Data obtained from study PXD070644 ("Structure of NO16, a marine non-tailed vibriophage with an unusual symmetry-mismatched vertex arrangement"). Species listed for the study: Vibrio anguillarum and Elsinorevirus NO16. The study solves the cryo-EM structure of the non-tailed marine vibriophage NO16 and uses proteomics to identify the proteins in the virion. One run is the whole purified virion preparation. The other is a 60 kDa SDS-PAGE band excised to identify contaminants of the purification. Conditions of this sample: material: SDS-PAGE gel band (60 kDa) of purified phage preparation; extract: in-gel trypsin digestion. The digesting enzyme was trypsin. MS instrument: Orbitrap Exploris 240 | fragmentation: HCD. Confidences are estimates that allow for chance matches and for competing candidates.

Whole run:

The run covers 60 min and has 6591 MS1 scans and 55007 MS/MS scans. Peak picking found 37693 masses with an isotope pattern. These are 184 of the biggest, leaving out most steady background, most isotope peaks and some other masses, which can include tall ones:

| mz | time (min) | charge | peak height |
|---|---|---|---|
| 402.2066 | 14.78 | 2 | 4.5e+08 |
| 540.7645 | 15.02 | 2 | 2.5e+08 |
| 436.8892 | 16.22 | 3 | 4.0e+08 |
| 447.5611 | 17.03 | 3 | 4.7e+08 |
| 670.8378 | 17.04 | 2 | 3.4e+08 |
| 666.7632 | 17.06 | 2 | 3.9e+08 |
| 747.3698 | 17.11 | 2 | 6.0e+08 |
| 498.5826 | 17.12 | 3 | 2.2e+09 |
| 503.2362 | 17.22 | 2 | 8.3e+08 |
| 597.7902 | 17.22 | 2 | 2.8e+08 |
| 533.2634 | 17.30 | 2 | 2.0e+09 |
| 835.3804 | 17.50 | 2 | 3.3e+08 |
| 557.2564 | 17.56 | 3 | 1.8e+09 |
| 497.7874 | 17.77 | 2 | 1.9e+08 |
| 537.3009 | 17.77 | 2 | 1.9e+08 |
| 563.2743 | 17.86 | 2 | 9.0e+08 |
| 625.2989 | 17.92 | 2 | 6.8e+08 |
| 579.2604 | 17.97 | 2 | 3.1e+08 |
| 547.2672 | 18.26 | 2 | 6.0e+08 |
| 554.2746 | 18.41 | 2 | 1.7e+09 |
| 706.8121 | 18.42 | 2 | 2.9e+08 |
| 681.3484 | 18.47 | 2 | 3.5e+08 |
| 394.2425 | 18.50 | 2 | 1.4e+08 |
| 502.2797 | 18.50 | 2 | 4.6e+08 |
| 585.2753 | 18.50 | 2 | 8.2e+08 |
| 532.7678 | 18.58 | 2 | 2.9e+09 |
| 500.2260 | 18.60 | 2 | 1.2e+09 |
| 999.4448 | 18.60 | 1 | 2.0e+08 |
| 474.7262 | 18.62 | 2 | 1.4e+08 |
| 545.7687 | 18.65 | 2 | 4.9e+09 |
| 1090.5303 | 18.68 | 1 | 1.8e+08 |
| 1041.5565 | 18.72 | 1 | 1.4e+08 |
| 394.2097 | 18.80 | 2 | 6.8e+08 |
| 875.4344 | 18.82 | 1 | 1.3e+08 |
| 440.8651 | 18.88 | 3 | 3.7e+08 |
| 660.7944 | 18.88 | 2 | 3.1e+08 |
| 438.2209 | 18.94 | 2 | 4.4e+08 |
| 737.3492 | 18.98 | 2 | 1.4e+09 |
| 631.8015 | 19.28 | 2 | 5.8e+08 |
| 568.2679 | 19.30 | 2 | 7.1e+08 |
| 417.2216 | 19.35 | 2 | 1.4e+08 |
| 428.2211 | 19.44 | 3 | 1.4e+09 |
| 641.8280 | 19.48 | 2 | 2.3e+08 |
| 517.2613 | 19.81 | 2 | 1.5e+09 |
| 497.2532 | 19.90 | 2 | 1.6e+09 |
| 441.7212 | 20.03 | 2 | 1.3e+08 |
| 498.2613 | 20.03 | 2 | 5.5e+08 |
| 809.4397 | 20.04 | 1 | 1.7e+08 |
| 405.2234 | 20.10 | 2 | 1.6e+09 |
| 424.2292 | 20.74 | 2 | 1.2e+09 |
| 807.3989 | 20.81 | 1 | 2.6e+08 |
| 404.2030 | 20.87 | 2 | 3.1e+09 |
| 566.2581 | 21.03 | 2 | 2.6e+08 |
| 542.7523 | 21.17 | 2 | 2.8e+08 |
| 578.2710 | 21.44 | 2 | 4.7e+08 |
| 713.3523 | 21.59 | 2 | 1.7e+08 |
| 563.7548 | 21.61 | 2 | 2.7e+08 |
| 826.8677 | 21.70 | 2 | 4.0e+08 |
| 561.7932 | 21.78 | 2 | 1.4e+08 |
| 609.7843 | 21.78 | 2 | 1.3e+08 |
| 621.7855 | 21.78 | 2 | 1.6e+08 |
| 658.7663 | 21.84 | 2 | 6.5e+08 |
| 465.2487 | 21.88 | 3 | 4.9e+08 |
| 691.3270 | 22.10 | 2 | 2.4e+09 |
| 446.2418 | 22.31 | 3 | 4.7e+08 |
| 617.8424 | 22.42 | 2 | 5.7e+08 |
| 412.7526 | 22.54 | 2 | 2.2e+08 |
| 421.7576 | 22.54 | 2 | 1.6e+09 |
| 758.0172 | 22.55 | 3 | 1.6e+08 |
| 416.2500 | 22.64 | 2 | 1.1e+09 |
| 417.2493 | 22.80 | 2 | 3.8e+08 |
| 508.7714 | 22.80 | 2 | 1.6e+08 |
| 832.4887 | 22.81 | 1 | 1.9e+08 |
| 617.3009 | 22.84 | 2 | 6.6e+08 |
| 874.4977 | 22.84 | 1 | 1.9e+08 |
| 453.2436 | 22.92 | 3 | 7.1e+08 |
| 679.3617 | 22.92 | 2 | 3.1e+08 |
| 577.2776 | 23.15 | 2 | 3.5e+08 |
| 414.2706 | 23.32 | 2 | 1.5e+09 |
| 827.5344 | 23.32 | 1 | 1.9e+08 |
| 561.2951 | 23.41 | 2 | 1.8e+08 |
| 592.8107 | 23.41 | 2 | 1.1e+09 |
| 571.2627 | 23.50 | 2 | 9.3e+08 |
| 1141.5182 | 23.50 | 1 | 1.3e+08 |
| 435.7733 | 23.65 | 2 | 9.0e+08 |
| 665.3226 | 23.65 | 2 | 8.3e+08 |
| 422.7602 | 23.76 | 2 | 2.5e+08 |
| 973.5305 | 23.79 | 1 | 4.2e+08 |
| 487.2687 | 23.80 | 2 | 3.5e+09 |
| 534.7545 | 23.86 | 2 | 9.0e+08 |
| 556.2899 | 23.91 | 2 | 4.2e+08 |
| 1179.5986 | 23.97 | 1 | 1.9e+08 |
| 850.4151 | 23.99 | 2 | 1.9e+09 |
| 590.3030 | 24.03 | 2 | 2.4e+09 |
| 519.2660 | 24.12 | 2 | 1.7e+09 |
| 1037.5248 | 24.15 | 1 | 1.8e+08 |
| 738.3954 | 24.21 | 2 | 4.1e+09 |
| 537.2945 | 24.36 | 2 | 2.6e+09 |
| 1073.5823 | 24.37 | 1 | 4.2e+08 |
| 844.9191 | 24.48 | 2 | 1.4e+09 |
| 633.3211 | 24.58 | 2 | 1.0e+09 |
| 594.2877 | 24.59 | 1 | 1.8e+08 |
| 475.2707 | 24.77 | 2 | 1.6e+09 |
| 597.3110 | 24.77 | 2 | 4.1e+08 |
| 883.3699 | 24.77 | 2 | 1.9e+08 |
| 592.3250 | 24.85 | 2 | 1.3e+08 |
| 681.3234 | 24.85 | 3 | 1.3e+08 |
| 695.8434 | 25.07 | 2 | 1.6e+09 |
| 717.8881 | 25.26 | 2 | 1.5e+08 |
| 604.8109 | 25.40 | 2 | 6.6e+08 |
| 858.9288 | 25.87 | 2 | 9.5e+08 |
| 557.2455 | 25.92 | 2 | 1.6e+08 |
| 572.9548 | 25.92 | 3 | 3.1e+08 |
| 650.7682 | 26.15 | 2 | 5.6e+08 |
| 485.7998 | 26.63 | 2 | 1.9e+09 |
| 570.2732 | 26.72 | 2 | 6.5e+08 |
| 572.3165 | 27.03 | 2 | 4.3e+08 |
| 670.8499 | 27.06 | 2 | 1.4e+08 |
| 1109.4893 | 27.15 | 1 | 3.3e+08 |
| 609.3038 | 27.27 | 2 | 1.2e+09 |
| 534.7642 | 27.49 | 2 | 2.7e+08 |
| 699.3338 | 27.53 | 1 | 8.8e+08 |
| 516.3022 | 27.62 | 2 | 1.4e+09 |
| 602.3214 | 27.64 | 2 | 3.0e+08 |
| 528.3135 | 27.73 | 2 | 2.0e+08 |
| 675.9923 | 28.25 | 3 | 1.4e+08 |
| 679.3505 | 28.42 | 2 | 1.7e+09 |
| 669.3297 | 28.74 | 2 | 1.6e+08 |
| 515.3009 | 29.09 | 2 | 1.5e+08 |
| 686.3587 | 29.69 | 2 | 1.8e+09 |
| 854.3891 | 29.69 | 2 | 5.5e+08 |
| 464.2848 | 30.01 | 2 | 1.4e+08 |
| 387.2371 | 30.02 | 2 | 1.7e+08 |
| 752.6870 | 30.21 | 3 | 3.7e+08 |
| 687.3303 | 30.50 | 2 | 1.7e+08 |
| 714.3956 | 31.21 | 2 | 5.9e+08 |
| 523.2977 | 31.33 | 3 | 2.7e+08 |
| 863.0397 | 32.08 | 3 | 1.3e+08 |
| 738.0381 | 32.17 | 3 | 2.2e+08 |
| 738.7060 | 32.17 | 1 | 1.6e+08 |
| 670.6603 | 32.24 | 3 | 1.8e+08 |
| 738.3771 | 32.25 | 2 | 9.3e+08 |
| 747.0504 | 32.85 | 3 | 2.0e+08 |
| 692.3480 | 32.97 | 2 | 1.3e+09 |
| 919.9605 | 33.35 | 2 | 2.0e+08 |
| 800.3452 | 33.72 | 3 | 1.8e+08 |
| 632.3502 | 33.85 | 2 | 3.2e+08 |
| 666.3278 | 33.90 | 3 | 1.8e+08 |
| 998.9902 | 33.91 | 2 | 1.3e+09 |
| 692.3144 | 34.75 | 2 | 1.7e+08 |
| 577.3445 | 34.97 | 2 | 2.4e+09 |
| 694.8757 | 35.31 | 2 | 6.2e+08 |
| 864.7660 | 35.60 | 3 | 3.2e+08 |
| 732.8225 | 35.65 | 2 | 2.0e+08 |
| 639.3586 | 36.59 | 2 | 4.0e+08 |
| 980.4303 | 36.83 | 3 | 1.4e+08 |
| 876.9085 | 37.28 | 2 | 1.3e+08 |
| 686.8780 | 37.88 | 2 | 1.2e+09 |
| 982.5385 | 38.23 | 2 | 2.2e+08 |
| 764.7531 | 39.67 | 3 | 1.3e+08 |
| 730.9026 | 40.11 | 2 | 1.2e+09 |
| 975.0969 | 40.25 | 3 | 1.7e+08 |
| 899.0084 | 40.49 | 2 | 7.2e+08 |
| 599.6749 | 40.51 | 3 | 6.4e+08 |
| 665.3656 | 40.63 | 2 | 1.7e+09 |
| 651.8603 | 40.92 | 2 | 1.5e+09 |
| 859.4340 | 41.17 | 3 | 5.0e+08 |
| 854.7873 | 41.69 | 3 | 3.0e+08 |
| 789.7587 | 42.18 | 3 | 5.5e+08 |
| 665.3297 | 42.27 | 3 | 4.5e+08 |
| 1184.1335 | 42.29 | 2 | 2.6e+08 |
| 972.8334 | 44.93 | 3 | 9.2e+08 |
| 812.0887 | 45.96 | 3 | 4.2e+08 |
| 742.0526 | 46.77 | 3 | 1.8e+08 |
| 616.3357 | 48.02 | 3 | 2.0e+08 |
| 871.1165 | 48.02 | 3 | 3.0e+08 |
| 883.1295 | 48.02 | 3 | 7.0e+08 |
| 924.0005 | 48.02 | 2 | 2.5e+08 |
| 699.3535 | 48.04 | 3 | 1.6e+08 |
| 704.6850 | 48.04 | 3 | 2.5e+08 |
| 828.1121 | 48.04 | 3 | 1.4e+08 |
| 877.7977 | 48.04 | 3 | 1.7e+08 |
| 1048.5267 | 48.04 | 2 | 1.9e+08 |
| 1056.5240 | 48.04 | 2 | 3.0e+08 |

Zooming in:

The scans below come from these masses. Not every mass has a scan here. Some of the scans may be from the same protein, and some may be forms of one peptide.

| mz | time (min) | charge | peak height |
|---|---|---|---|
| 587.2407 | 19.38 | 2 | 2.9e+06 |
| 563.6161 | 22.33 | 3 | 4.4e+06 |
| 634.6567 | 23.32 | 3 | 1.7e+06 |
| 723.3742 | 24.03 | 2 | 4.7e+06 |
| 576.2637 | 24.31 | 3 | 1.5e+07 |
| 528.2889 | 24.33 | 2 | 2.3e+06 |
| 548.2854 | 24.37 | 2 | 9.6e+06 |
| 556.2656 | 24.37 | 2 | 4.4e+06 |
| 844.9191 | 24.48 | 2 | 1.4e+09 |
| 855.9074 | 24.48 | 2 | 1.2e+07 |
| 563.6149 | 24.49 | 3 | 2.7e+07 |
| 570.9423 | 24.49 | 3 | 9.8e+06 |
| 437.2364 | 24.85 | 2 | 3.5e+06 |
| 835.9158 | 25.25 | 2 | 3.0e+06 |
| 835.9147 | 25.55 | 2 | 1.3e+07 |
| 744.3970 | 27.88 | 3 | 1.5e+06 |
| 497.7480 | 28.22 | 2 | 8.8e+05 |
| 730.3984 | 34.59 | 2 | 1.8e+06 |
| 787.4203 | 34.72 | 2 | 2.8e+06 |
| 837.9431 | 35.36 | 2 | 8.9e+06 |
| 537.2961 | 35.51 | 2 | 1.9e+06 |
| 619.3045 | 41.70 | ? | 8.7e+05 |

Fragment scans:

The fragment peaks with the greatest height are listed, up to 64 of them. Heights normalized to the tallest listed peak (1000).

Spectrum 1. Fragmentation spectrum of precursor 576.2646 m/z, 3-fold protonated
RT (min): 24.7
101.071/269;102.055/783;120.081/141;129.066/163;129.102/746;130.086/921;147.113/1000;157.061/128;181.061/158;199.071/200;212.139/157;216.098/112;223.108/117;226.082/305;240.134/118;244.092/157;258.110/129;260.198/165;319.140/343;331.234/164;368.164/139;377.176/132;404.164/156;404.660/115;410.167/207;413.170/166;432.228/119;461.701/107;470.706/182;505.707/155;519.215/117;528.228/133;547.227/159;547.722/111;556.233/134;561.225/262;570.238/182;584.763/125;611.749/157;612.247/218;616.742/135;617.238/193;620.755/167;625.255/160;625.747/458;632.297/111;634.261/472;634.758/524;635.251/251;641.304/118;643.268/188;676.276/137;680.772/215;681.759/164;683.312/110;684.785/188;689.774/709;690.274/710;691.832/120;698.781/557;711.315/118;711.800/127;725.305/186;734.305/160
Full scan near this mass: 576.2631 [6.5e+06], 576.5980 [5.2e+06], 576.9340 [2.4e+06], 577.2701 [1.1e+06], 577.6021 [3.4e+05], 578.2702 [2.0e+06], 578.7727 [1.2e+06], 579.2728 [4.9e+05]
Explained peaks:
147.113 y1
130.086 y1-NH3
102.055 a1
129.102 y1-H2O
226.082 b2-H2O
101.071 immonium Q
260.198 y2
331.234 y3
244.092 b2
258.110 int. AGE
584.763 y11²⁺
691.832 y13²⁺
641.304 y12²⁺
519.215 y10-H2O²⁺
216.098 a2
632.297 y12-H2O²⁺
683.312 y13-NH3²⁺
Best match: ENTTIIDGAGEEQAIK with a calcium ion in place of two protons (+37.947 Da); the site is not settled
Confidence: 90%
Protein: Chaperonin GroEL (groL, A0ABD4KMS5)

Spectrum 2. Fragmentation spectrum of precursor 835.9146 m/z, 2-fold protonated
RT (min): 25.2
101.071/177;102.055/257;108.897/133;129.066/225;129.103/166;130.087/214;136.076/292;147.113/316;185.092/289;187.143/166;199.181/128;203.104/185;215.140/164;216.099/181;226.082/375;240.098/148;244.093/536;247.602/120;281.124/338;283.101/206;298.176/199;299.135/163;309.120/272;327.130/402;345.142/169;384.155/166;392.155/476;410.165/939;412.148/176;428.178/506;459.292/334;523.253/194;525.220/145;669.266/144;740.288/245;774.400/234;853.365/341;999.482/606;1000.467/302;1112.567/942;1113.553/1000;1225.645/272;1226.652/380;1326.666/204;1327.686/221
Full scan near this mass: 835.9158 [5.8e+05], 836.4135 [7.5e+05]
Explained peaks:
1112.567 y11
999.482 y10
244.093 b2
428.178 b4-H2O
327.130 b3-H2O
1226.652 y12 M+1
226.082 b2-H2O
459.292 y4
147.113 y1
185.092 int. TT-H2O
1225.645 y12
102.055 a1
774.400 y7
129.066 int. GA
130.087 y1-NH3
203.104 int. TT
216.099 a2
101.071 immonium Q
345.142 b3
187.143 int. TI-CO
129.103 y1-H2O
215.140 int. TI
Best match: ENTTIID[Dehydrated]GAGEEQAIK
Confidence: 85%
Protein: Chaperonin GroEL (groL, A0ABD4KMS5)

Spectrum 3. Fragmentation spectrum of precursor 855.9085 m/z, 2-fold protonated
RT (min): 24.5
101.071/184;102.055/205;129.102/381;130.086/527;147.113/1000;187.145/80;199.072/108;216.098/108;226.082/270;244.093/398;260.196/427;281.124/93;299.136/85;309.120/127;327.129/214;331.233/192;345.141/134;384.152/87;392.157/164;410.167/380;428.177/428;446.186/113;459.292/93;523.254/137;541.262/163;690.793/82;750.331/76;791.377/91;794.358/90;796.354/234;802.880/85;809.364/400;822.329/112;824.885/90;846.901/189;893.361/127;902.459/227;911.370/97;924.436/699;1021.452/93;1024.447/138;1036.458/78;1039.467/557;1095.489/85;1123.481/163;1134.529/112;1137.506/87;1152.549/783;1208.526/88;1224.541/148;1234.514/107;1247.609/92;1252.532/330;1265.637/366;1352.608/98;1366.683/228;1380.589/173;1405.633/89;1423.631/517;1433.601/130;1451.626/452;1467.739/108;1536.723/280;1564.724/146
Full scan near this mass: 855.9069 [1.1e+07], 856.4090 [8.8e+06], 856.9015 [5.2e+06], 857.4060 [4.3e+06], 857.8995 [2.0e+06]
Relative to scan 1, the neutral mass is about 15.97 Da lighter. The peaks in common include scan 1's b2, y1, y2 and y3.
Explained peaks:
147.113 y1
1152.549 y11
1039.467 y10
130.086 y1-NH3
1423.631 a14
1451.626 b14
428.177 b4-H2O
260.196 y2
809.364 b7
244.093 b2
129.102 y1-H2O
1265.637 y12
1252.532 b12
1536.723 a15
226.082 b2-H2O
1366.683 y13
902.459 y9
327.129 b3-H2O
102.055 a1
331.233 y3
846.901 precursor-H2O²⁺
101.071 immonium Q
1380.589 b13
1123.481 b11
541.262 b5-H2O
1224.541 a12
1564.724 b15
345.141 b3
1433.601 b14-H2O
446.186 b4
1134.529 y11-H2O
216.098 a2
1467.739 y14
1234.514 b12-H2O
1021.452 y10-H2O
459.292 y4
1095.489 a11
Best match: ENTTIIDGAGEEQAIK with a sodium ion in place of a proton (+21.982 Da) (unlocalised)
Confidence: 90%
Protein: Chaperonin GroEL (groL, A0ABD4KMS5)

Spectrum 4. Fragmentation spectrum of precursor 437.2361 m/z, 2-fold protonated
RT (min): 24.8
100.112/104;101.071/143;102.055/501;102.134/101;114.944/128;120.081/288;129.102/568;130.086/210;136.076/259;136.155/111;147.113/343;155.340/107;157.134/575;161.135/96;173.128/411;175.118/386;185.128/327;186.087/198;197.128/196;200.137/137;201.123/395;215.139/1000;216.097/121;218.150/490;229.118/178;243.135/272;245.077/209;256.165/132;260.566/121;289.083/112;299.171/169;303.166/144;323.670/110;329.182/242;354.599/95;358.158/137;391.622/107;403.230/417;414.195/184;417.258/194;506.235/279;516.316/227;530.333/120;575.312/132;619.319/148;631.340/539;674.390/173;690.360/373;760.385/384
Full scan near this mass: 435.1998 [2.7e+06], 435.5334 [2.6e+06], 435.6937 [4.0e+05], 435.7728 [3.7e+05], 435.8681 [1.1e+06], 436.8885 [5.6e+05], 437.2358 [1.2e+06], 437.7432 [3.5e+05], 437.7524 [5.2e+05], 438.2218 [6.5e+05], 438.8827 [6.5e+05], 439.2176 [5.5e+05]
Explained peaks:
215.139 a2
129.102 y1-H2O
631.340 y6
102.055 immonium E
218.150 y2
403.230 y4
201.123 y2-NH3
760.385 y7
147.113 y1
243.135 b2
329.182 y3-NH3
516.316 y5
130.086 y1-NH3
299.171 int. LGQ
101.071 immonium Q
200.137 y2-H2O
358.158 b3
Best match: LEDLGQAK
Confidence: 99%
Protein: Chaperonin GroEL (groL, A0ABD4KMS5)

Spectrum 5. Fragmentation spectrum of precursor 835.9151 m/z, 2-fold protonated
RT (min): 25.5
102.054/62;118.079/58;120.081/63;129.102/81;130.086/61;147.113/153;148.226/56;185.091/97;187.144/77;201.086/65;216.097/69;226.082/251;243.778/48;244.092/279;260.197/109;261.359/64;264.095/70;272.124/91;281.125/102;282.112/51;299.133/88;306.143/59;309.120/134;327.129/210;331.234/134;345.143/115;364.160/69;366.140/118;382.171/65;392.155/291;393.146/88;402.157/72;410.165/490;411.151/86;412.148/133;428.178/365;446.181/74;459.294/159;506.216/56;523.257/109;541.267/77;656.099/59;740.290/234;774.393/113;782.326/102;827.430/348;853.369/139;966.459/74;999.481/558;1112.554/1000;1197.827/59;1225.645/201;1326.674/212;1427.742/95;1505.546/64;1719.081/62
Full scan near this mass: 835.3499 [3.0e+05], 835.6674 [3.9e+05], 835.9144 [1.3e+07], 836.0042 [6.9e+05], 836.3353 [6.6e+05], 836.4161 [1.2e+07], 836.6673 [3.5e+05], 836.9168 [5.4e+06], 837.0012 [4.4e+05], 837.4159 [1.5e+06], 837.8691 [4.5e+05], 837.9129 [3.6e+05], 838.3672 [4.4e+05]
Explained peaks:
1112.554 y11
999.481 y10
428.178 b4-H2O
827.430 y8-H2O
244.092 b2
226.082 b2-H2O
1326.674 y13
327.129 b3-H2O
1225.645 y12
459.294 y4
147.113 y1
331.234 y3
345.143 b3
774.393 y7
260.197 y2
1427.742 y14
129.102 y1-H2O
541.267 b5-H2O
446.181 b4
216.097 a2
102.054 a1
130.086 y1-NH3
Best match: ENTTIID[Dehydrated]GAGEEQAIK
Confidence: 45%
Other contenders: ENTTIIDGAGE[Dehydrated]EQAIK - 20%; ENTTIIDGAGEE[Dehydrated]QAIK - 20%
Protein: Chaperonin GroEL (groL, A0ABD4KMS5)

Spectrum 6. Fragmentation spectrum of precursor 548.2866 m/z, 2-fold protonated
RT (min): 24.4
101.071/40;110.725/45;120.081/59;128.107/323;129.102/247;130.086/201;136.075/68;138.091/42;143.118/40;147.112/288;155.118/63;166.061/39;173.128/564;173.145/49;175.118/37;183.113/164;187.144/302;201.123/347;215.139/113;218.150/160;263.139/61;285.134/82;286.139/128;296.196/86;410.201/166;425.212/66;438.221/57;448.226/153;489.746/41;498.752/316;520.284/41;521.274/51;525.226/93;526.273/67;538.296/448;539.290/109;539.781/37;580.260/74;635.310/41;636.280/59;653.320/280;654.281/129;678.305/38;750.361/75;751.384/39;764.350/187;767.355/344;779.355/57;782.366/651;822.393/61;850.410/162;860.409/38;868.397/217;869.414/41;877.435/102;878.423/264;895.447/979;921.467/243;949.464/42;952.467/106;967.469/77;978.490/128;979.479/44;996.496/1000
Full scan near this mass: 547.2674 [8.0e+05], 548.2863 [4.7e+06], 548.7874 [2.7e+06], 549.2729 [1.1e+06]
Relative to scan 4, this peptide measures about 222.10 Da heavier. The peaks in common include scan 4's y1 and y2. Shifted by that mass: that scan's b3 to 580.260 (b5 here).
Explained peaks:
996.496 y9
895.447 y8
782.366 y7
173.128 a2
201.123 b2
498.752 y9²⁺
187.144 int. TL-CO
147.112 y1
653.320 y6
878.423 b8
129.102 y1-H2O
921.467 a9
130.086 y1-NH3
764.350 y7-H2O
183.113 b2-H2O
218.150 y2
448.226 y8²⁺
978.490 y9-H2O
215.139 int. TL
877.435 y8-H2O
296.196 b3-H2O
750.361 b7
580.260 b5
979.479 y9-NH3
949.464 b9
489.746 y9-H2O²⁺
635.310 y6-H2O
101.071 immonium Q
860.409 b8-H2O
539.781 precursor-NH3²⁺
Best match: VTLEDLGQAK and a sodium ion in place of a proton (+21.982 Da), position not fixed by the fragments
Confidence: 90%
Protein: Chaperonin GroEL (groL, A0ABD4KMS5)

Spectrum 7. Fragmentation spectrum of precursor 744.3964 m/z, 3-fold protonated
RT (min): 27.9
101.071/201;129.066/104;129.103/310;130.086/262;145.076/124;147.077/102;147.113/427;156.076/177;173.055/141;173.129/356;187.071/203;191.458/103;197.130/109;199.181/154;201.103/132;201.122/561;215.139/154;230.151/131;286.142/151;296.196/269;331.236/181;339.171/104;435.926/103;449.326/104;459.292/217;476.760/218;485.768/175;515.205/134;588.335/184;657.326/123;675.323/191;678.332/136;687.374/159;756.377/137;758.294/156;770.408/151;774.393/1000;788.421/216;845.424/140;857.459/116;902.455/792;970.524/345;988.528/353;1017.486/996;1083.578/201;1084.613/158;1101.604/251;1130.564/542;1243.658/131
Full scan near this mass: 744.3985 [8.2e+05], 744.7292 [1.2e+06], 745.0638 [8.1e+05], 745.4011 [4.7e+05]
Relative to scan 3, this peptide measures about 520.36 Da heavier. Recurring here: that scan's y1, y3, y4 and y9.
Explained peaks:
774.393 y7
1017.486 y10
902.455 y9
201.122 b2
1130.564 y11
147.113 y1
173.129 a2
988.528 b9
970.524 b9-H2O
129.103 y1-H2O
296.196 b3-H2O
130.086 y1-NH3
1101.604 b10
459.292 y4
187.071 int. GE
101.071 immonium Q
588.335 y5
331.236 y3
485.768 b9-H2O²⁺
215.139 int. IT
173.055 int. DG
845.424 y8
756.377 y7-H2O
1243.658 y12
230.151 y4²⁺
197.130 int. IT-H2O
129.066 int. GA
Best match: ISITKENTTIIDGAGEEQAIK
Confidence: 99%
Protein: Chaperonin GroEL (groL, A0ABD4KMS5)

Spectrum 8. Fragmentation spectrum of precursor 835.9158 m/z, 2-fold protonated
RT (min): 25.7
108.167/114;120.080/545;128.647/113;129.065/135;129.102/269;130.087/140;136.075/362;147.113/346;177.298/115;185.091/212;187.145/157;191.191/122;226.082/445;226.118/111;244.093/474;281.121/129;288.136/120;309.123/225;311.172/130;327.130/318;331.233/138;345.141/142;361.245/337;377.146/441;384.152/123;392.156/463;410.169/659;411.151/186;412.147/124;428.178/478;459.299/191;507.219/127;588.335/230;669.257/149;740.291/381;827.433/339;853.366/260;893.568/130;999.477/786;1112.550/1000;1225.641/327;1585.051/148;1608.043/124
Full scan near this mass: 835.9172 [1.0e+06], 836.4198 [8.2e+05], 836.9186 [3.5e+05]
The same precursor as scan 2. A modification may sit on another residue here, which would move the fragments between the two sites. Recurring here: scan 2's b2, b3, y1, y4, y10, y11 and y12.
Explained peaks:
1112.550 y11
999.477 y10
428.178 b4-H2O
244.093 b2
226.082 b2-H2O
147.113 y1
827.433 y8
1225.641 y12
327.130 b3-H2O
129.102 y1-H2O
588.335 y5
459.299 y4
345.141 b3
130.087 y1-NH3
331.233 y3
129.065 int. GA
Best match: ENTTIIDGAGE[Dehydrated]EQAIK
Confidence: 65%
Other contenders: ENTTIID[Dehydrated]GAGEEQAIK - 20%
Protein: Chaperonin GroEL (groL, A0ABD4KMS5)

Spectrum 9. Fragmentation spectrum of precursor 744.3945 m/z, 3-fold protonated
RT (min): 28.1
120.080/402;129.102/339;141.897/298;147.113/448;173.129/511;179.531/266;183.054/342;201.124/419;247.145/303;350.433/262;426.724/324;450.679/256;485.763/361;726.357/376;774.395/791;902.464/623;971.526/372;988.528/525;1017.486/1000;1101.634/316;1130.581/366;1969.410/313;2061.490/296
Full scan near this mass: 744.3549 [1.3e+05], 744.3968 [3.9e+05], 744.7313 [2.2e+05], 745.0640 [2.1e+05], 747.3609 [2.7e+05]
The same precursor as scan 7 and at about the same time. Recurring here: that scan's b2, b9, y1, y7, y9, y10 and y11.
Explained peaks:
1017.486 y10
774.395 y7
902.464 y9
988.528 b9
173.129 a2
147.113 y1
201.124 b2
1130.581 y11
485.763 b9-H2O²⁺
129.102 y1-H2O
1101.634 b10
Best match: ISITKENTTIIDGAGEEQAIK
Confidence: 90%
Protein: Chaperonin GroEL (groL, A0ABD4KMS5)

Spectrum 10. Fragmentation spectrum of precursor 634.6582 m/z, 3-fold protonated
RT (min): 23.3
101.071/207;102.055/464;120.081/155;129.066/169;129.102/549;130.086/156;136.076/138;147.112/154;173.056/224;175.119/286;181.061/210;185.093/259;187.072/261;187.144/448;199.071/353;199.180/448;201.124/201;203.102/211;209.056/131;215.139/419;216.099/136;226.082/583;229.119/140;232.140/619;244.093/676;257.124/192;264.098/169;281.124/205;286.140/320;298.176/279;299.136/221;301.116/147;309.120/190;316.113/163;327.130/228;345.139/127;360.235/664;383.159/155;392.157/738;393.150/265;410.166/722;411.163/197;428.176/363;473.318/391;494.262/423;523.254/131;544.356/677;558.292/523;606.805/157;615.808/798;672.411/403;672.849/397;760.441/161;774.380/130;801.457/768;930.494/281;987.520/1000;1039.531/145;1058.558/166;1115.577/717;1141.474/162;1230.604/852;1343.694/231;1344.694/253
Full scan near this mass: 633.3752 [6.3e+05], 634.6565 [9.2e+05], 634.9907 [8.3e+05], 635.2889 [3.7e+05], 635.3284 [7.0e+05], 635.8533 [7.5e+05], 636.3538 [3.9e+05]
Against scan 3, this peptide measures about 191.15 Da heavier. Recurring here: that scan's b2 and b3. Shifted by that mass: scan 3's y10 to 1230.604 (y12 here), y11 to 1343.694 (y13 here).
Explained peaks:
987.520 y9
1230.604 y12
615.808 y12²⁺
801.457 y7
1115.577 y11
544.356 y5
244.093 b2
360.235 y3
232.140 y2
226.082 b2-H2O
558.292 y11²⁺
102.055 a1
187.144 int. TI-CO
494.262 y9²⁺
215.139 int. TI
672.411 y6
473.318 y4
428.176 b4-H2O
286.140 int. IDG
175.119 y1
930.494 y8
187.072 int. GE
185.093 int. TT-H2O
1344.694 y13 M+1
1343.694 y13
327.130 b3-H2O
173.056 int. DG
203.102 int. TT
101.071 immonium Q
201.124 int. ID-CO
129.066 int. GA
1058.558 y10
316.113 int. GEE
606.805 y12-H2O²⁺
301.116 int. DGAG
229.119 int. ID
216.099 a2
345.139 b3
Best match: ENTTIIDGAGEEQAIKGR
Confidence: 99%
Protein: Chaperonin GroEL (groL, A0ABD4KMS5)

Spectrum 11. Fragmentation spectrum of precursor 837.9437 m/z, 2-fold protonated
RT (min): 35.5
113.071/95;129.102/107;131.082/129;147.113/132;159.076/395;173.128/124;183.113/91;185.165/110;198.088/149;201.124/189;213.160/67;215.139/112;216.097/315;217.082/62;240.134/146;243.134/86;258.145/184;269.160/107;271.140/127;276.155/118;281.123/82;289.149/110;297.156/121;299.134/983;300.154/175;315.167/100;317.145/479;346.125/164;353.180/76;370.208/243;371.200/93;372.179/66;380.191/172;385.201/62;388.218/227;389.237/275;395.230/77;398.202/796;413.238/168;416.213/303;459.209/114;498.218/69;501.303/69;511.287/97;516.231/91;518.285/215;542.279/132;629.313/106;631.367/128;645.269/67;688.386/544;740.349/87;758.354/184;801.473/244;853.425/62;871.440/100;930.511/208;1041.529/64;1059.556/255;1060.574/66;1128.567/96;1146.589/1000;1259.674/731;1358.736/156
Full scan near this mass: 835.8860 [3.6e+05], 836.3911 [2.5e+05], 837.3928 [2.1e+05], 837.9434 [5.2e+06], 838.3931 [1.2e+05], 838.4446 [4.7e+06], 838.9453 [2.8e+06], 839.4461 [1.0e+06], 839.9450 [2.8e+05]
Explained peaks:
1146.589 y10
299.134 b4-H2O
398.202 b5-H2O
1259.674 y11
688.386 y6
317.145 b4
159.076 b2
216.097 b3
416.213 b5
389.237 y3
1059.556 y9
801.473 y7
388.218 a5
518.285 y4
930.511 y8
201.124 int. TV
258.145 y2-H2O
300.154 int. EIG
413.238 int. EIGL
346.125 int. SEE
1358.736 y12
198.088 b3-H2O
147.113 y1
131.082 a2
631.367 y5
173.128 int. TV-CO
276.155 y2
459.209 int. ISEE
215.139 int. EI-CO
289.149 a4
185.165 int. VI-CO
129.102 y1-H2O
315.167 int. GGTV
511.287 b6-H2O
1128.567 y10-H2O
183.113 int. TV-H2O
243.134 int. EI
213.160 int. VI
372.179 int. EEI
217.082 int. SE
Best match: TGGTVISEEIGLELEK
Confidence: 99%
Protein: Chaperonin GroEL (groL, A0ABD4KMS5)

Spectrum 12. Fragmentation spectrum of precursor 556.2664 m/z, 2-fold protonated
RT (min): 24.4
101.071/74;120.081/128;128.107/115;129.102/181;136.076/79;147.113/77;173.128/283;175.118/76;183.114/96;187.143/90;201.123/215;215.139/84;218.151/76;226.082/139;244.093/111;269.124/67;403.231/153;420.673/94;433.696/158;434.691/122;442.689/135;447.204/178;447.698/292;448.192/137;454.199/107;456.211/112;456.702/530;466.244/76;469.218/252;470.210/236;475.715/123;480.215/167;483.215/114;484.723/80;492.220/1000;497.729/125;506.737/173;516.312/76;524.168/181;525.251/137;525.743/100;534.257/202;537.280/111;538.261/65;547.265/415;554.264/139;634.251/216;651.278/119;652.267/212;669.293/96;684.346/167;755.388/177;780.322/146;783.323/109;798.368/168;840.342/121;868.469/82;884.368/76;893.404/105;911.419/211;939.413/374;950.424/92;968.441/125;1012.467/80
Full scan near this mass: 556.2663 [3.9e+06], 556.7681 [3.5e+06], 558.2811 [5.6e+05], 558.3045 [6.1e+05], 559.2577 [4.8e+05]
Compared with scan 6, the neutral mass is about 15.96 Da heavier. The peaks in common include scan 6's b2, y1 and y2. Shifted by that mass, divided by the ion's charge: that scan's y6 to 669.293, y8 to 911.419, y8²⁺ to 456.211, y9 to 1012.467, y9²⁺ to 506.737.
Explained peaks:
547.265 precursor-H2O²⁺
447.698 y8-NH3²⁺
173.128 a2
201.123 b2
652.267 y6-NH3
911.419 y8
129.102 y1-H2O
447.204 y8-H2O²⁺
506.737 y9²⁺
403.231 y4
780.322 y7-H2O
497.729 y9-H2O²⁺
651.278 y6-H2O
456.211 y8²⁺
893.404 y8-H2O
183.114 b2-H2O
669.293 y6
1012.467 y9
147.113 y1
516.312 y5
218.151 y2
101.071 immonium Q
Best match: VTLEDLGQAK + a calcium ion in place of two protons (+37.947 Da) (site open)
Confidence: 90%
Protein: Chaperonin GroEL (groL, A0ABD4KMS5)

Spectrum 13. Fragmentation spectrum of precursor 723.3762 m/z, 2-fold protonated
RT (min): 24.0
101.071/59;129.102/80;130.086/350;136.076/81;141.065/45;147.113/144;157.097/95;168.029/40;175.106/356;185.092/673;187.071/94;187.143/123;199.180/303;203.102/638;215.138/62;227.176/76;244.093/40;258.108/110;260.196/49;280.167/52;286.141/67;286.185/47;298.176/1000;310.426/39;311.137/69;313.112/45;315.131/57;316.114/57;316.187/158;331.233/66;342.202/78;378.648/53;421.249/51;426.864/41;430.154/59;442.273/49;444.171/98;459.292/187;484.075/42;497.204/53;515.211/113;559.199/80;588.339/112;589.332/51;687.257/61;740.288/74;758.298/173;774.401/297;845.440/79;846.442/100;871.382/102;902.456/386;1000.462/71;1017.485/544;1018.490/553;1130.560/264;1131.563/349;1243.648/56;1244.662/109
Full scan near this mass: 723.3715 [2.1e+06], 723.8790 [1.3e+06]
Compared with scan 9, the neutral mass is about 785.42 Da lighter. Shared peaks include scan 9's y1, y7, y9, y10 and y11. Moved by the same mass: that scan's b9 to 203.102 (b2 here).
Explained peaks:
298.176 b3-H2O
185.092 b2-H2O
203.102 b2
1018.490 y10 M+1
1017.485 y10
902.456 y9
175.106 a2
130.086 y1-NH3
1131.563 y11 M+1
199.180 int. II-CO
774.401 y7
1130.560 y11
459.292 y4
316.187 b3
147.113 y1
187.143 int. TI-CO
588.339 y5
258.108 int. EQ
444.171 int. GEEQ
187.071 int. GE
129.102 y1-H2O
845.440 y8
342.202 int. IID
227.176 int. II
1000.462 y10-NH3
286.141 int. IDG
331.233 y3
215.138 int. TI
101.071 immonium Q
316.114 int. GEE
315.131 int. GAGE
1243.648 y12
260.196 y2
244.093 int. DGA
Best match: TTIIDGAGEEQAIK
Confidence: 99%
Protein: Chaperonin GroEL (groL, A0ABD4KMS5)

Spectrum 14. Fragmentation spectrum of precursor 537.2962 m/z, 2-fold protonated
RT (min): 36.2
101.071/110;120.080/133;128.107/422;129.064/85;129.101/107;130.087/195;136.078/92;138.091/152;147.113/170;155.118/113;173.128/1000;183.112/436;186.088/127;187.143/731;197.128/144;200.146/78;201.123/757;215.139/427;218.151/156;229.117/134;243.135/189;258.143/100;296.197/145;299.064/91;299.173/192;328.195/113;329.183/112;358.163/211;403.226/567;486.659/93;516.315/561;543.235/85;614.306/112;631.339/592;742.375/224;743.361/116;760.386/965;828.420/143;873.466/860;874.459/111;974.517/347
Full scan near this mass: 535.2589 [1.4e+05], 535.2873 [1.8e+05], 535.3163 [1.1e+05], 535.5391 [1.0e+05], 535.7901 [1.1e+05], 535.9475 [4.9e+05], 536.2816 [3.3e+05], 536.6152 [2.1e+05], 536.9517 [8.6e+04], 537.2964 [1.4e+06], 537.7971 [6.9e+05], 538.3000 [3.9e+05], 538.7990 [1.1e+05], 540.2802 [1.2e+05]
Compared with scan 6, the neutral mass is about 21.98 Da lighter. The peaks in common include that scan's b2, y1 and y2. Moved by the same mass: scan 6's y6 to 631.339, y7 to 760.386, y8 to 873.466, y9 to 974.517.
Explained peaks:
173.128 a2
760.386 y7
873.466 y8
201.123 b2
187.143 int. TL-CO
631.339 y6
403.226 y4
516.315 y5
183.112 b2-H2O
215.139 int. TL
974.517 y9
742.375 y7-H2O
358.163 int. LED
130.087 y1-NH3
299.173 int. LGQ
243.135 int. LE
147.113 y1
218.151 y2
296.197 b3-H2O
197.128 int. TL-H2O
229.117 int. DL
186.088 int. GQ
743.361 y7-NH3
328.195 y3-H2O
329.183 y3-NH3
614.306 y6-NH3
101.071 immonium Q
129.101 y1-H2O
Best match: VTLEDLGQAK
Confidence: 99%
Protein: Chaperonin GroEL (groL, A0ABD4KMS5)

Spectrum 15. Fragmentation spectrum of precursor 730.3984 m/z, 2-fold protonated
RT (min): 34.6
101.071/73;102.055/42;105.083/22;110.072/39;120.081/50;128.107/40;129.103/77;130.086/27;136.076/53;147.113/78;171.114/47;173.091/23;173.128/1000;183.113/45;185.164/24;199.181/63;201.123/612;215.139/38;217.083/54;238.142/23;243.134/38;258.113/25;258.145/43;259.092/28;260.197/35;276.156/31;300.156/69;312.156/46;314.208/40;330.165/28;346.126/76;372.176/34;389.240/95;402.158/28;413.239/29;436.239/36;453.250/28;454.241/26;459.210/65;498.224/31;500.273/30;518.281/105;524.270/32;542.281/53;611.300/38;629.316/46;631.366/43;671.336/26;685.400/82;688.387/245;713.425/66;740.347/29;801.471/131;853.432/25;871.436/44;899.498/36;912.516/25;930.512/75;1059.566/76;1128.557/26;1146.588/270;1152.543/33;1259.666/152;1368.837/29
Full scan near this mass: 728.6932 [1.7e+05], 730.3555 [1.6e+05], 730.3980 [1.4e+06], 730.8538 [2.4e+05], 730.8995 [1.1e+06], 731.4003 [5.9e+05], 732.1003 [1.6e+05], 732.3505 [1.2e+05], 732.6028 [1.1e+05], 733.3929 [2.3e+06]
Against scan 11, this peptide measures about 215.09 Da lighter. Shared peaks include that scan's y4, y5, y6, y7, y8, y9, y10 and y11. Moved by the same mass: scan 11's b5 to 201.123 (b2 here).
Explained peaks:
173.128 a2
201.123 b2
1146.588 y10
688.387 y6
1259.666 y11
801.471 y7
518.281 y4
389.240 y3
147.113 y1
129.103 y1-H2O
346.126 int. SEE
1059.566 y9
930.512 y8
300.156 int. EIG
459.210 int. ISEE
217.083 int. SE
171.114 int. IG
312.156 int. ISE-H2O
183.113 b2-H2O
631.366 y5
258.145 y2-H2O
102.055 immonium E
314.208 b3
215.139 int. EI-CO
243.134 int. EI
372.176 int. EEI
276.156 y2
500.273 y4-H2O
413.239 int. EIGL
330.165 int. ISE
259.092 int. EE
130.086 y1-NH3
Best match: TVISEEIGLELEK
Confidence: 99%
Protein: Chaperonin GroEL (groL, A0ABD4KMS5)

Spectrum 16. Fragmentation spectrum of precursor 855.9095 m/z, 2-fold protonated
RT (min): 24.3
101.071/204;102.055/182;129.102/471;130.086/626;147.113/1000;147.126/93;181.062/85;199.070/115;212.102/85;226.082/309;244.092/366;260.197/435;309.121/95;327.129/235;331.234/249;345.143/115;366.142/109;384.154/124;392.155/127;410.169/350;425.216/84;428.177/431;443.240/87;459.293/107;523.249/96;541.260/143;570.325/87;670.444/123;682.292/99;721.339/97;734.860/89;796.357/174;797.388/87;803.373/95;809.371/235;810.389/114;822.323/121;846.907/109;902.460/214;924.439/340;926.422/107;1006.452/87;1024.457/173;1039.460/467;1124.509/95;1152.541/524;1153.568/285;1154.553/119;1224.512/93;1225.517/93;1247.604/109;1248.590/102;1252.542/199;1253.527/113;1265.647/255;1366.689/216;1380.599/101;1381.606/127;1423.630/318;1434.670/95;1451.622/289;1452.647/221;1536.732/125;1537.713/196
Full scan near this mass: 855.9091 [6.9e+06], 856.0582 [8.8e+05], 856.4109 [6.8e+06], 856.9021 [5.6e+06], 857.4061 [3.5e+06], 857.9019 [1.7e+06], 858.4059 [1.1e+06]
The same precursor as scan 3 and at about the same time. The peaks in common include that scan's y2, y3, y4, y9, y10, y11, y12 and y13.
Explained peaks:
147.113 y1
130.086 y1-NH3
1152.541 y11
129.102 y1-H2O
1039.460 y10
260.197 y2
428.177 b4-H2O
244.092 b2
1423.630 a14
226.082 b2-H2O
1451.622 b14
1265.647 y12
331.234 y3
327.129 b3-H2O
809.371 b7
1366.689 y13
902.460 y9
101.071 immonium Q
1252.542 b12
102.055 a1
541.260 b5-H2O
1381.606 b13 M+1
345.143 b3
846.907 precursor-H2O²⁺
1247.604 y12-H2O
459.293 y4
1248.590 y12-NH3
1380.599 b13
570.325 y5-H2O
Best match: ENTTIIDGAGEEQAIK + a sodium ion in place of a proton (+21.982 Da) (site open)
Confidence: 90%
Protein: Chaperonin GroEL (groL, A0ABD4KMS5)

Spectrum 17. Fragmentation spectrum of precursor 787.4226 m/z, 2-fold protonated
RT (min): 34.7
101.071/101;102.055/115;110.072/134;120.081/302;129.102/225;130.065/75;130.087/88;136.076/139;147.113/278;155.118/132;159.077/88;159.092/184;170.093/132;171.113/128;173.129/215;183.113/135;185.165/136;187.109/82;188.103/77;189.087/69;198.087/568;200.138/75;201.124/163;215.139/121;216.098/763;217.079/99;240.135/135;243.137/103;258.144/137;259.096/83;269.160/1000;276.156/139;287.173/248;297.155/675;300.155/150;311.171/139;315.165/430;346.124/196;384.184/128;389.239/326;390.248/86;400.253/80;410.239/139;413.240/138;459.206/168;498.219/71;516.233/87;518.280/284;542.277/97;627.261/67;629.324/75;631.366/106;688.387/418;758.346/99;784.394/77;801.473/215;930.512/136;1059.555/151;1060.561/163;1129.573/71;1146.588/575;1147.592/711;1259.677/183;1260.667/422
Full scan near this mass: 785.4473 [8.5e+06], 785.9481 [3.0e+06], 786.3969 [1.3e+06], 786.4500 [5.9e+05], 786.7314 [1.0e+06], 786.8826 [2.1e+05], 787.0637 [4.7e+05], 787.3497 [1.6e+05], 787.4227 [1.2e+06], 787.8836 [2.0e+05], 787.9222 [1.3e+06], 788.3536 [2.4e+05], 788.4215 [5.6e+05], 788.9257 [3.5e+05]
Against scan 11, the neutral mass is about 101.04 Da lighter. Shared peaks include that scan's y4, y5, y6, y7, y8, y9, y10 and y11. Moved by the same mass: scan 11's b4 to 216.098 (b3 here), b5 to 315.165 (b4 here).
Explained peaks:
216.098 b3
1147.592 y10 M+1
297.155 b4-H2O
1146.588 y10
198.087 b3-H2O
315.165 b4
688.387 y6
389.239 y3
518.280 y4
147.113 y1
287.173 a4
129.102 y1-H2O
173.129 int. TV-CO
801.473 y7
346.124 int. SEE
1259.677 y11
459.206 int. ISEE
201.124 int. TV
1060.561 y9 M+1
1059.555 y9
300.155 int. EIG
276.156 y2
410.239 b5-H2O
413.240 int. EIGL
258.144 y2-H2O
930.512 y8
183.113 int. TV-H2O
171.113 int. IG
102.055 immonium E
631.366 y5
159.077 int. GT
130.087 y1-NH3
188.103 a3
1129.573 y10-NH3
Best match: GGTVISEEIGLELEK
Confidence: 99%
Protein: Chaperonin GroEL (groL, A0ABD4KMS5)

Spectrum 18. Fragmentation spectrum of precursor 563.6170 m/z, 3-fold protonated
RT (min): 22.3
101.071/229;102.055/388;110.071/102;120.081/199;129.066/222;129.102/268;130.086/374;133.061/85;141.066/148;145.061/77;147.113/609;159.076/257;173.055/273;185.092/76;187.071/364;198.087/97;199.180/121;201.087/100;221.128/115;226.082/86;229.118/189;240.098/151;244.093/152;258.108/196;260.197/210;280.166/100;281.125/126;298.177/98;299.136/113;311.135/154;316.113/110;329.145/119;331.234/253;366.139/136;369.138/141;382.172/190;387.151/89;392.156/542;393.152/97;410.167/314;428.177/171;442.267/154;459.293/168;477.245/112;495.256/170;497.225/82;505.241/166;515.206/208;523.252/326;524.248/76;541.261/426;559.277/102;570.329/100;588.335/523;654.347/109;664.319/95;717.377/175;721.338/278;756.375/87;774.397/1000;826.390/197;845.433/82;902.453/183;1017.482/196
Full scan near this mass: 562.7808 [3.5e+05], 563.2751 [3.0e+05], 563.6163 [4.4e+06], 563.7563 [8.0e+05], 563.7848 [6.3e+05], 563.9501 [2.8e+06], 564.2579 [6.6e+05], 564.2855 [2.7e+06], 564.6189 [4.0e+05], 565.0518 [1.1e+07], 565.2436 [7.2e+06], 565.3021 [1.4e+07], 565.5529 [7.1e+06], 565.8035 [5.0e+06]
Compared with scan 2, the neutral mass is about 18.01 Da heavier. Recurring here: scan 2's b2, y1, y4 and y7. Moved by the same mass: scan 2's y10 to 1017.482.
Explained peaks:
774.397 y7
147.113 y1
588.335 y5
541.261 b5-H2O
102.055 a1
130.086 y1-NH3
187.071 int. GE
173.055 int. DG
129.102 y1-H2O
159.076 int. GE-CO
331.234 y3
101.071 immonium Q
129.066 int. GA
260.197 y2
826.390 b8-H2O
258.108 int. EQ
1017.482 y10
229.118 int. ID
902.453 y9
717.377 y6
428.177 b4-H2O
459.293 y4
442.267 y4-NH3
311.135 int. EQA-H2O
244.093 b2
240.098 int. EQ-H2O
369.138 int. EEQ-H2O
329.145 int. EQA
316.113 int. GEE
654.347 b6-H2O
559.277 b5
570.329 y5-H2O
387.151 int. EEQ
226.082 b2-H2O
845.433 y8
145.061 int. DG-CO
Best match: ENTTIIDGAGEEQAIK
Confidence: 99%
Protein: Chaperonin GroEL (groL, A0ABD4KMS5)

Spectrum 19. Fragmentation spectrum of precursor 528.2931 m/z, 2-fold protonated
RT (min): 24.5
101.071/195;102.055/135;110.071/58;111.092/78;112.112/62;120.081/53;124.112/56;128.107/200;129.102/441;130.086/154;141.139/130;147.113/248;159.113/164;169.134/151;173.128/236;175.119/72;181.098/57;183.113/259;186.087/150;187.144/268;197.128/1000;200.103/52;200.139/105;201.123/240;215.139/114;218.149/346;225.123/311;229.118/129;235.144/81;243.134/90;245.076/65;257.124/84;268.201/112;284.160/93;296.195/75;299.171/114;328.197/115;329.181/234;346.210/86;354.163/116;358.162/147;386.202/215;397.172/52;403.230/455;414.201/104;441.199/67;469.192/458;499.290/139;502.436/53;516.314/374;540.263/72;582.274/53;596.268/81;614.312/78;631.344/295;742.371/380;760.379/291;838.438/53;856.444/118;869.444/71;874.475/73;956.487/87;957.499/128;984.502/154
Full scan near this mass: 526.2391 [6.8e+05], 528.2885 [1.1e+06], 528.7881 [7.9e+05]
Against scan 14, the neutral mass is about 18.01 Da lighter. Recurring here: that scan's b2, y1, y2, y4, y5 and y6. Moved by the same mass: that scan's y7 to 742.371.
Explained peaks:
403.230 y4
129.102 y1-H2O
742.371 y7
516.314 y5
218.149 y2
631.344 y6
183.113 b2-H2O
147.113 y1
201.123 b2
173.128 a2
329.181 y3-NH3
386.202 y4-NH3
101.071 immonium Q
130.086 y1-NH3
499.290 y5-NH3
328.197 y3-H2O
299.171 int. LGQ
200.139 y2-H2O
414.201 int. DLGQ
346.210 y3
257.124 int. GQA
614.312 y6-NH3
296.195 b3-H2O
540.263 b5
441.199 int. TLE[Dehydrated]D
838.438 b8
397.172 int. E[Dehydrated]DLG
Best match: VTLE[Dehydrated]DLGQAK
Confidence: 55%
Other contenders: VT[Dehydrated]LEDLGQAK - 30%
Protein: Chaperonin GroEL (groL, A0ABD4KMS5), if the peptide is right

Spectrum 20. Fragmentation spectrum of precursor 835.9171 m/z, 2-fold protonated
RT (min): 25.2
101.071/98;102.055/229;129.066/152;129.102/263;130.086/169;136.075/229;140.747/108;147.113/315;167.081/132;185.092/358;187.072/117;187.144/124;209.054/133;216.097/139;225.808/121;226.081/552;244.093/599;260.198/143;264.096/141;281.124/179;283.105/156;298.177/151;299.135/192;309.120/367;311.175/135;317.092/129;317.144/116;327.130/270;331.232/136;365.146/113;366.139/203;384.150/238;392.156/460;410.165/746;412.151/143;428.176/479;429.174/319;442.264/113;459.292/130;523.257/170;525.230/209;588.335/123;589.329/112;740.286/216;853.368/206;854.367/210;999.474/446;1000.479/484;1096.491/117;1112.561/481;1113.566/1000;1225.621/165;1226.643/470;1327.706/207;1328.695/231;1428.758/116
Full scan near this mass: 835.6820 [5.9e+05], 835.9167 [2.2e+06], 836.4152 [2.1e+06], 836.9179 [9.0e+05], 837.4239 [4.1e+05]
The same precursor as scan 2 and at about the same time. Recurring here: that scan's b2, y1, y4, y10 and y11.
Explained peaks:
244.093 b2
226.081 b2-H2O
1000.479 y10 M+1
1112.561 y11
428.176 b4-H2O
999.474 y10
147.113 y1
327.130 b3-H2O
129.102 y1-H2O
102.055 a1
130.086 y1-NH3
283.105 int. D[Dehydrated]GAG
260.198 y2
216.097 a2
331.232 y3
459.292 y4
588.335 y5
317.144 a3
442.264 y4-NH3
101.071 immonium Q
Best match: ENTTIID[Dehydrated]GAGEEQAIK
Confidence: 55%
Other contenders: ENTTIIDGAGE[Dehydrated]EQAIK - 20%; ENT[Dehydrated]TIIDGAGEEQAIK - 5%
Protein: Chaperonin GroEL (groL, A0ABD4KMS5)

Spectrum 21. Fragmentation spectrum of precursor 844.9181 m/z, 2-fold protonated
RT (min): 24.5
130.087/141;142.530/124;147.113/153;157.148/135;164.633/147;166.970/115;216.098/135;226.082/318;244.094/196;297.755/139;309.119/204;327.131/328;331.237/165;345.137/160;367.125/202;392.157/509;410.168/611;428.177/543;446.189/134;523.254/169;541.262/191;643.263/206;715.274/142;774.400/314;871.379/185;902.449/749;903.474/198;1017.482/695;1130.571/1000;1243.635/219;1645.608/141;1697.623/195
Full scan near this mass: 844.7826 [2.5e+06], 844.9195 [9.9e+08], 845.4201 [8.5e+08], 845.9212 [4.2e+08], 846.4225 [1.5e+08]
Same neutral mass as scan 18, at another charge, but 2 min later. Recurring here: that scan's b2, y1, y3, y7, y9 and y10.
Explained peaks:
1130.571 y11
902.449 y9
1017.482 y10
428.177 b4-H2O
327.131 b3-H2O
226.082 b2-H2O
774.400 y7
1243.635 y12
244.094 b2
541.262 b5-H2O
331.237 y3
345.137 b3
147.113 y1
130.087 y1-NH3
216.098 a2
446.189 b4
Best match: ENTTIIDGAGEEQAIK
Confidence: 99%
Protein: Chaperonin GroEL (groL, A0ABD4KMS5)

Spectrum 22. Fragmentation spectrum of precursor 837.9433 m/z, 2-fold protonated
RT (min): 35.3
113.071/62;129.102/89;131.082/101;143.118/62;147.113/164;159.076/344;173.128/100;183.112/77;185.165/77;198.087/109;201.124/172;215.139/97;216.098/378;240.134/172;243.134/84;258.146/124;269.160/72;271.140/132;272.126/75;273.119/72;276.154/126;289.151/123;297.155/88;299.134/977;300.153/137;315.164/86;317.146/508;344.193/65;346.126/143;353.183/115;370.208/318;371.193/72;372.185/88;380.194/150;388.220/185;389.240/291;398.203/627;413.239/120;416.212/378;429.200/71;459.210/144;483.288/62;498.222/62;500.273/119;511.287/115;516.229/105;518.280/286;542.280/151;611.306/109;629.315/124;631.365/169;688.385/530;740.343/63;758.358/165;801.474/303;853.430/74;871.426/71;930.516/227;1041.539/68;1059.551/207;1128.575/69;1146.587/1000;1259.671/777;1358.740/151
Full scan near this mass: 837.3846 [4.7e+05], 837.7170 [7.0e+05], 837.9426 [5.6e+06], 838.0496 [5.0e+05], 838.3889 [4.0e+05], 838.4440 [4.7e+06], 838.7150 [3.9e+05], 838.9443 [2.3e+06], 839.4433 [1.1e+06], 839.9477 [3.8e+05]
Same precursor as scan 11 and at about the same time. Recurring here: that scan's y5, y6, y7, y8, y9, y10, y11 and y12.
Explained peaks:
1146.587 y10
299.134 b4-H2O
1259.671 y11
398.203 b5-H2O
688.385 y6
317.146 b4
216.098 b3
416.212 b5
159.076 b2
801.474 y7
389.240 y3
518.280 y4
930.516 y8
1059.551 y9
388.220 a5
201.124 int. TV
631.365 y5
147.113 y1
1358.740 y12
459.210 int. ISEE
346.126 int. SEE
300.153 int. EIG
276.154 y2
258.146 y2-H2O
289.151 a4
413.239 int. EIGL
500.273 y4-H2O
511.287 b6-H2O
198.087 b3-H2O
131.082 a2
173.128 int. TV-CO
215.139 int. EI-CO
129.102 y1-H2O
315.164 int. GGTV
243.134 int. EI
183.112 int. TV-H2O
429.200 int. EEIG
1128.575 y10-H2O
1041.539 y9-H2O
Best match: TGGTVISEEIGLELEK
Confidence: 99%
Protein: Chaperonin GroEL (groL, A0ABD4KMS5)

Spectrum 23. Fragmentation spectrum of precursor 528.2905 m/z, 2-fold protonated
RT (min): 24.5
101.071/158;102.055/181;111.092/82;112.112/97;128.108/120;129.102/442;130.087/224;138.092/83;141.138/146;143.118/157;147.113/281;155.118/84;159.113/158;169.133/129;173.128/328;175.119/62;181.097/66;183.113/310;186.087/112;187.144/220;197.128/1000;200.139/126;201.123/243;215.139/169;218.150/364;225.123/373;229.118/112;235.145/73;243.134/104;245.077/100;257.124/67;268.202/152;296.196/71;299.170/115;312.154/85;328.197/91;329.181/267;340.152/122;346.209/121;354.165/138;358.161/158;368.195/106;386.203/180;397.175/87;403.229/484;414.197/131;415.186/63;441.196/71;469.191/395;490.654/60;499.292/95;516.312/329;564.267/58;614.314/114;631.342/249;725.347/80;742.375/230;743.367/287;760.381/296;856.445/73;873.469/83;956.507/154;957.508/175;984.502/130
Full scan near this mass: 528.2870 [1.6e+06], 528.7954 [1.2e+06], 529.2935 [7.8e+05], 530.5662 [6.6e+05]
Relative to scan 14, the neutral mass is about 18.01 Da lighter. Shared peaks include that scan's y1, y2, y4, y5, y6, y7 and y8. Moved by the same mass: scan 14's b2 to 183.113, y9 to 956.507.
Explained peaks:
197.128 int. T[Dehydrated]L
403.229 y4
129.102 y1-H2O
225.123 int. LE-H2O
218.150 y2
516.312 y5
183.113 b2
760.381 y7
743.367 y7-NH3
147.113 y1
329.181 y3-NH3
631.342 y6
201.123 y2-NH3
742.375 y7-H2O
130.087 y1-NH3
102.055 immonium E
386.203 y4-NH3
957.508 y9 M+1
215.139 int. LE-CO
101.071 immonium Q
358.161 int. LED
956.507 y9
268.202 a3
414.197 int. DLGQ
169.133 int. T[Dehydrated]L-CO
200.139 y2-H2O
340.152 int. LED-H2O
346.209 y3
299.170 int. LGQ
614.314 y6-NH3
229.118 int. DL
186.087 int. GQ
243.134 int. LE
245.077 int. ED
499.292 y5-NH3
328.197 y3-H2O
155.118 a2
873.469 y8
856.445 y8-NH3
441.196 int. T[Dehydrated]LED
296.196 b3
257.124 int. GQA
Best match: VT[Dehydrated]LEDLGQAK
Confidence: 85%
Other contenders: VTLE[Dehydrated]DLGQAK - 5%
Protein: Chaperonin GroEL (groL, A0ABD4KMS5)

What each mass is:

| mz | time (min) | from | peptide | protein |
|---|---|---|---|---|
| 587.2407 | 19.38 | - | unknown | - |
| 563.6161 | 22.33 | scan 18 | ENTTIIDGAGEEQAIK | groL |
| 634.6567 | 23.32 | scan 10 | ENTTIIDGAGEEQAIKGR | groL |
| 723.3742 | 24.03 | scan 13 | TTIIDGAGEEQAIK | groL |
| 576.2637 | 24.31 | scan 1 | ENTTIIDGAGEEQAIK with a calcium ion in place of two protons (+37.947 Da); the site is not settled | groL |
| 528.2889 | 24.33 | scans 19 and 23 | VT[Dehydrated]LEDLGQAK (site uncertain) | groL |
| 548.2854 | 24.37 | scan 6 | VTLEDLGQAK and a sodium ion in place of a proton (+21.982 Da), position not fixed by the fragments | groL |
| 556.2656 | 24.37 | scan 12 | VTLEDLGQAK, carrying a calcium ion in place of two protons (+37.947 Da) at an undetermined site | groL |
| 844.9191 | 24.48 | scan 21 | ENTTIIDGAGEEQAIK | groL |
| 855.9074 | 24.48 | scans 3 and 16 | ENTTIIDGAGEEQAIK and a sodium ion in place of a proton (+21.982 Da), position not fixed by the fragments | groL |
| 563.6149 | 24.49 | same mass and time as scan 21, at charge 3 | ENTTIIDGAGEEQAIK | groL |
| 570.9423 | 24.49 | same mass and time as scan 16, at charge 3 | ENTTIIDGAGEEQAIK + a sodium ion in place of a proton (+21.982 Da) (site open) | groL |
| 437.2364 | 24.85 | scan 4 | LEDLGQAK | groL |
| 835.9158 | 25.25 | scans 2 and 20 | ENTTIID[Dehydrated]GAGEEQAIK | groL |
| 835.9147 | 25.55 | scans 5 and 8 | ENTTIIDGAGE[Dehydrated]EQAIK (site uncertain) | groL |
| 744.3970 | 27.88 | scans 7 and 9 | ISITKENTTIIDGAGEEQAIK | groL |
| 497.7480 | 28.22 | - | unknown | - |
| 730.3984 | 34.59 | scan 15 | TVISEEIGLELEK | groL |
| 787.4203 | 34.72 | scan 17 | GGTVISEEIGLELEK | groL |
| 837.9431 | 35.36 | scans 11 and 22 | TGGTVISEEIGLELEK | groL |
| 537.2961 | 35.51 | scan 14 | VTLEDLGQAK | groL |
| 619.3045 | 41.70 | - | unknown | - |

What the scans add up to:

- Scans 1, 2, 3, 4, 5, 6, 7, 8, 9, 10, 11, 12, 13, 14, 15, 16, 17, 18, 20, 21, 22 and 23: 9 peptides of Chaperonin GroEL (groL, A0ABD4KMS5). These scans cover residues 296-321 and 323-345 of its 544 residues. Scan 19 may belong here too.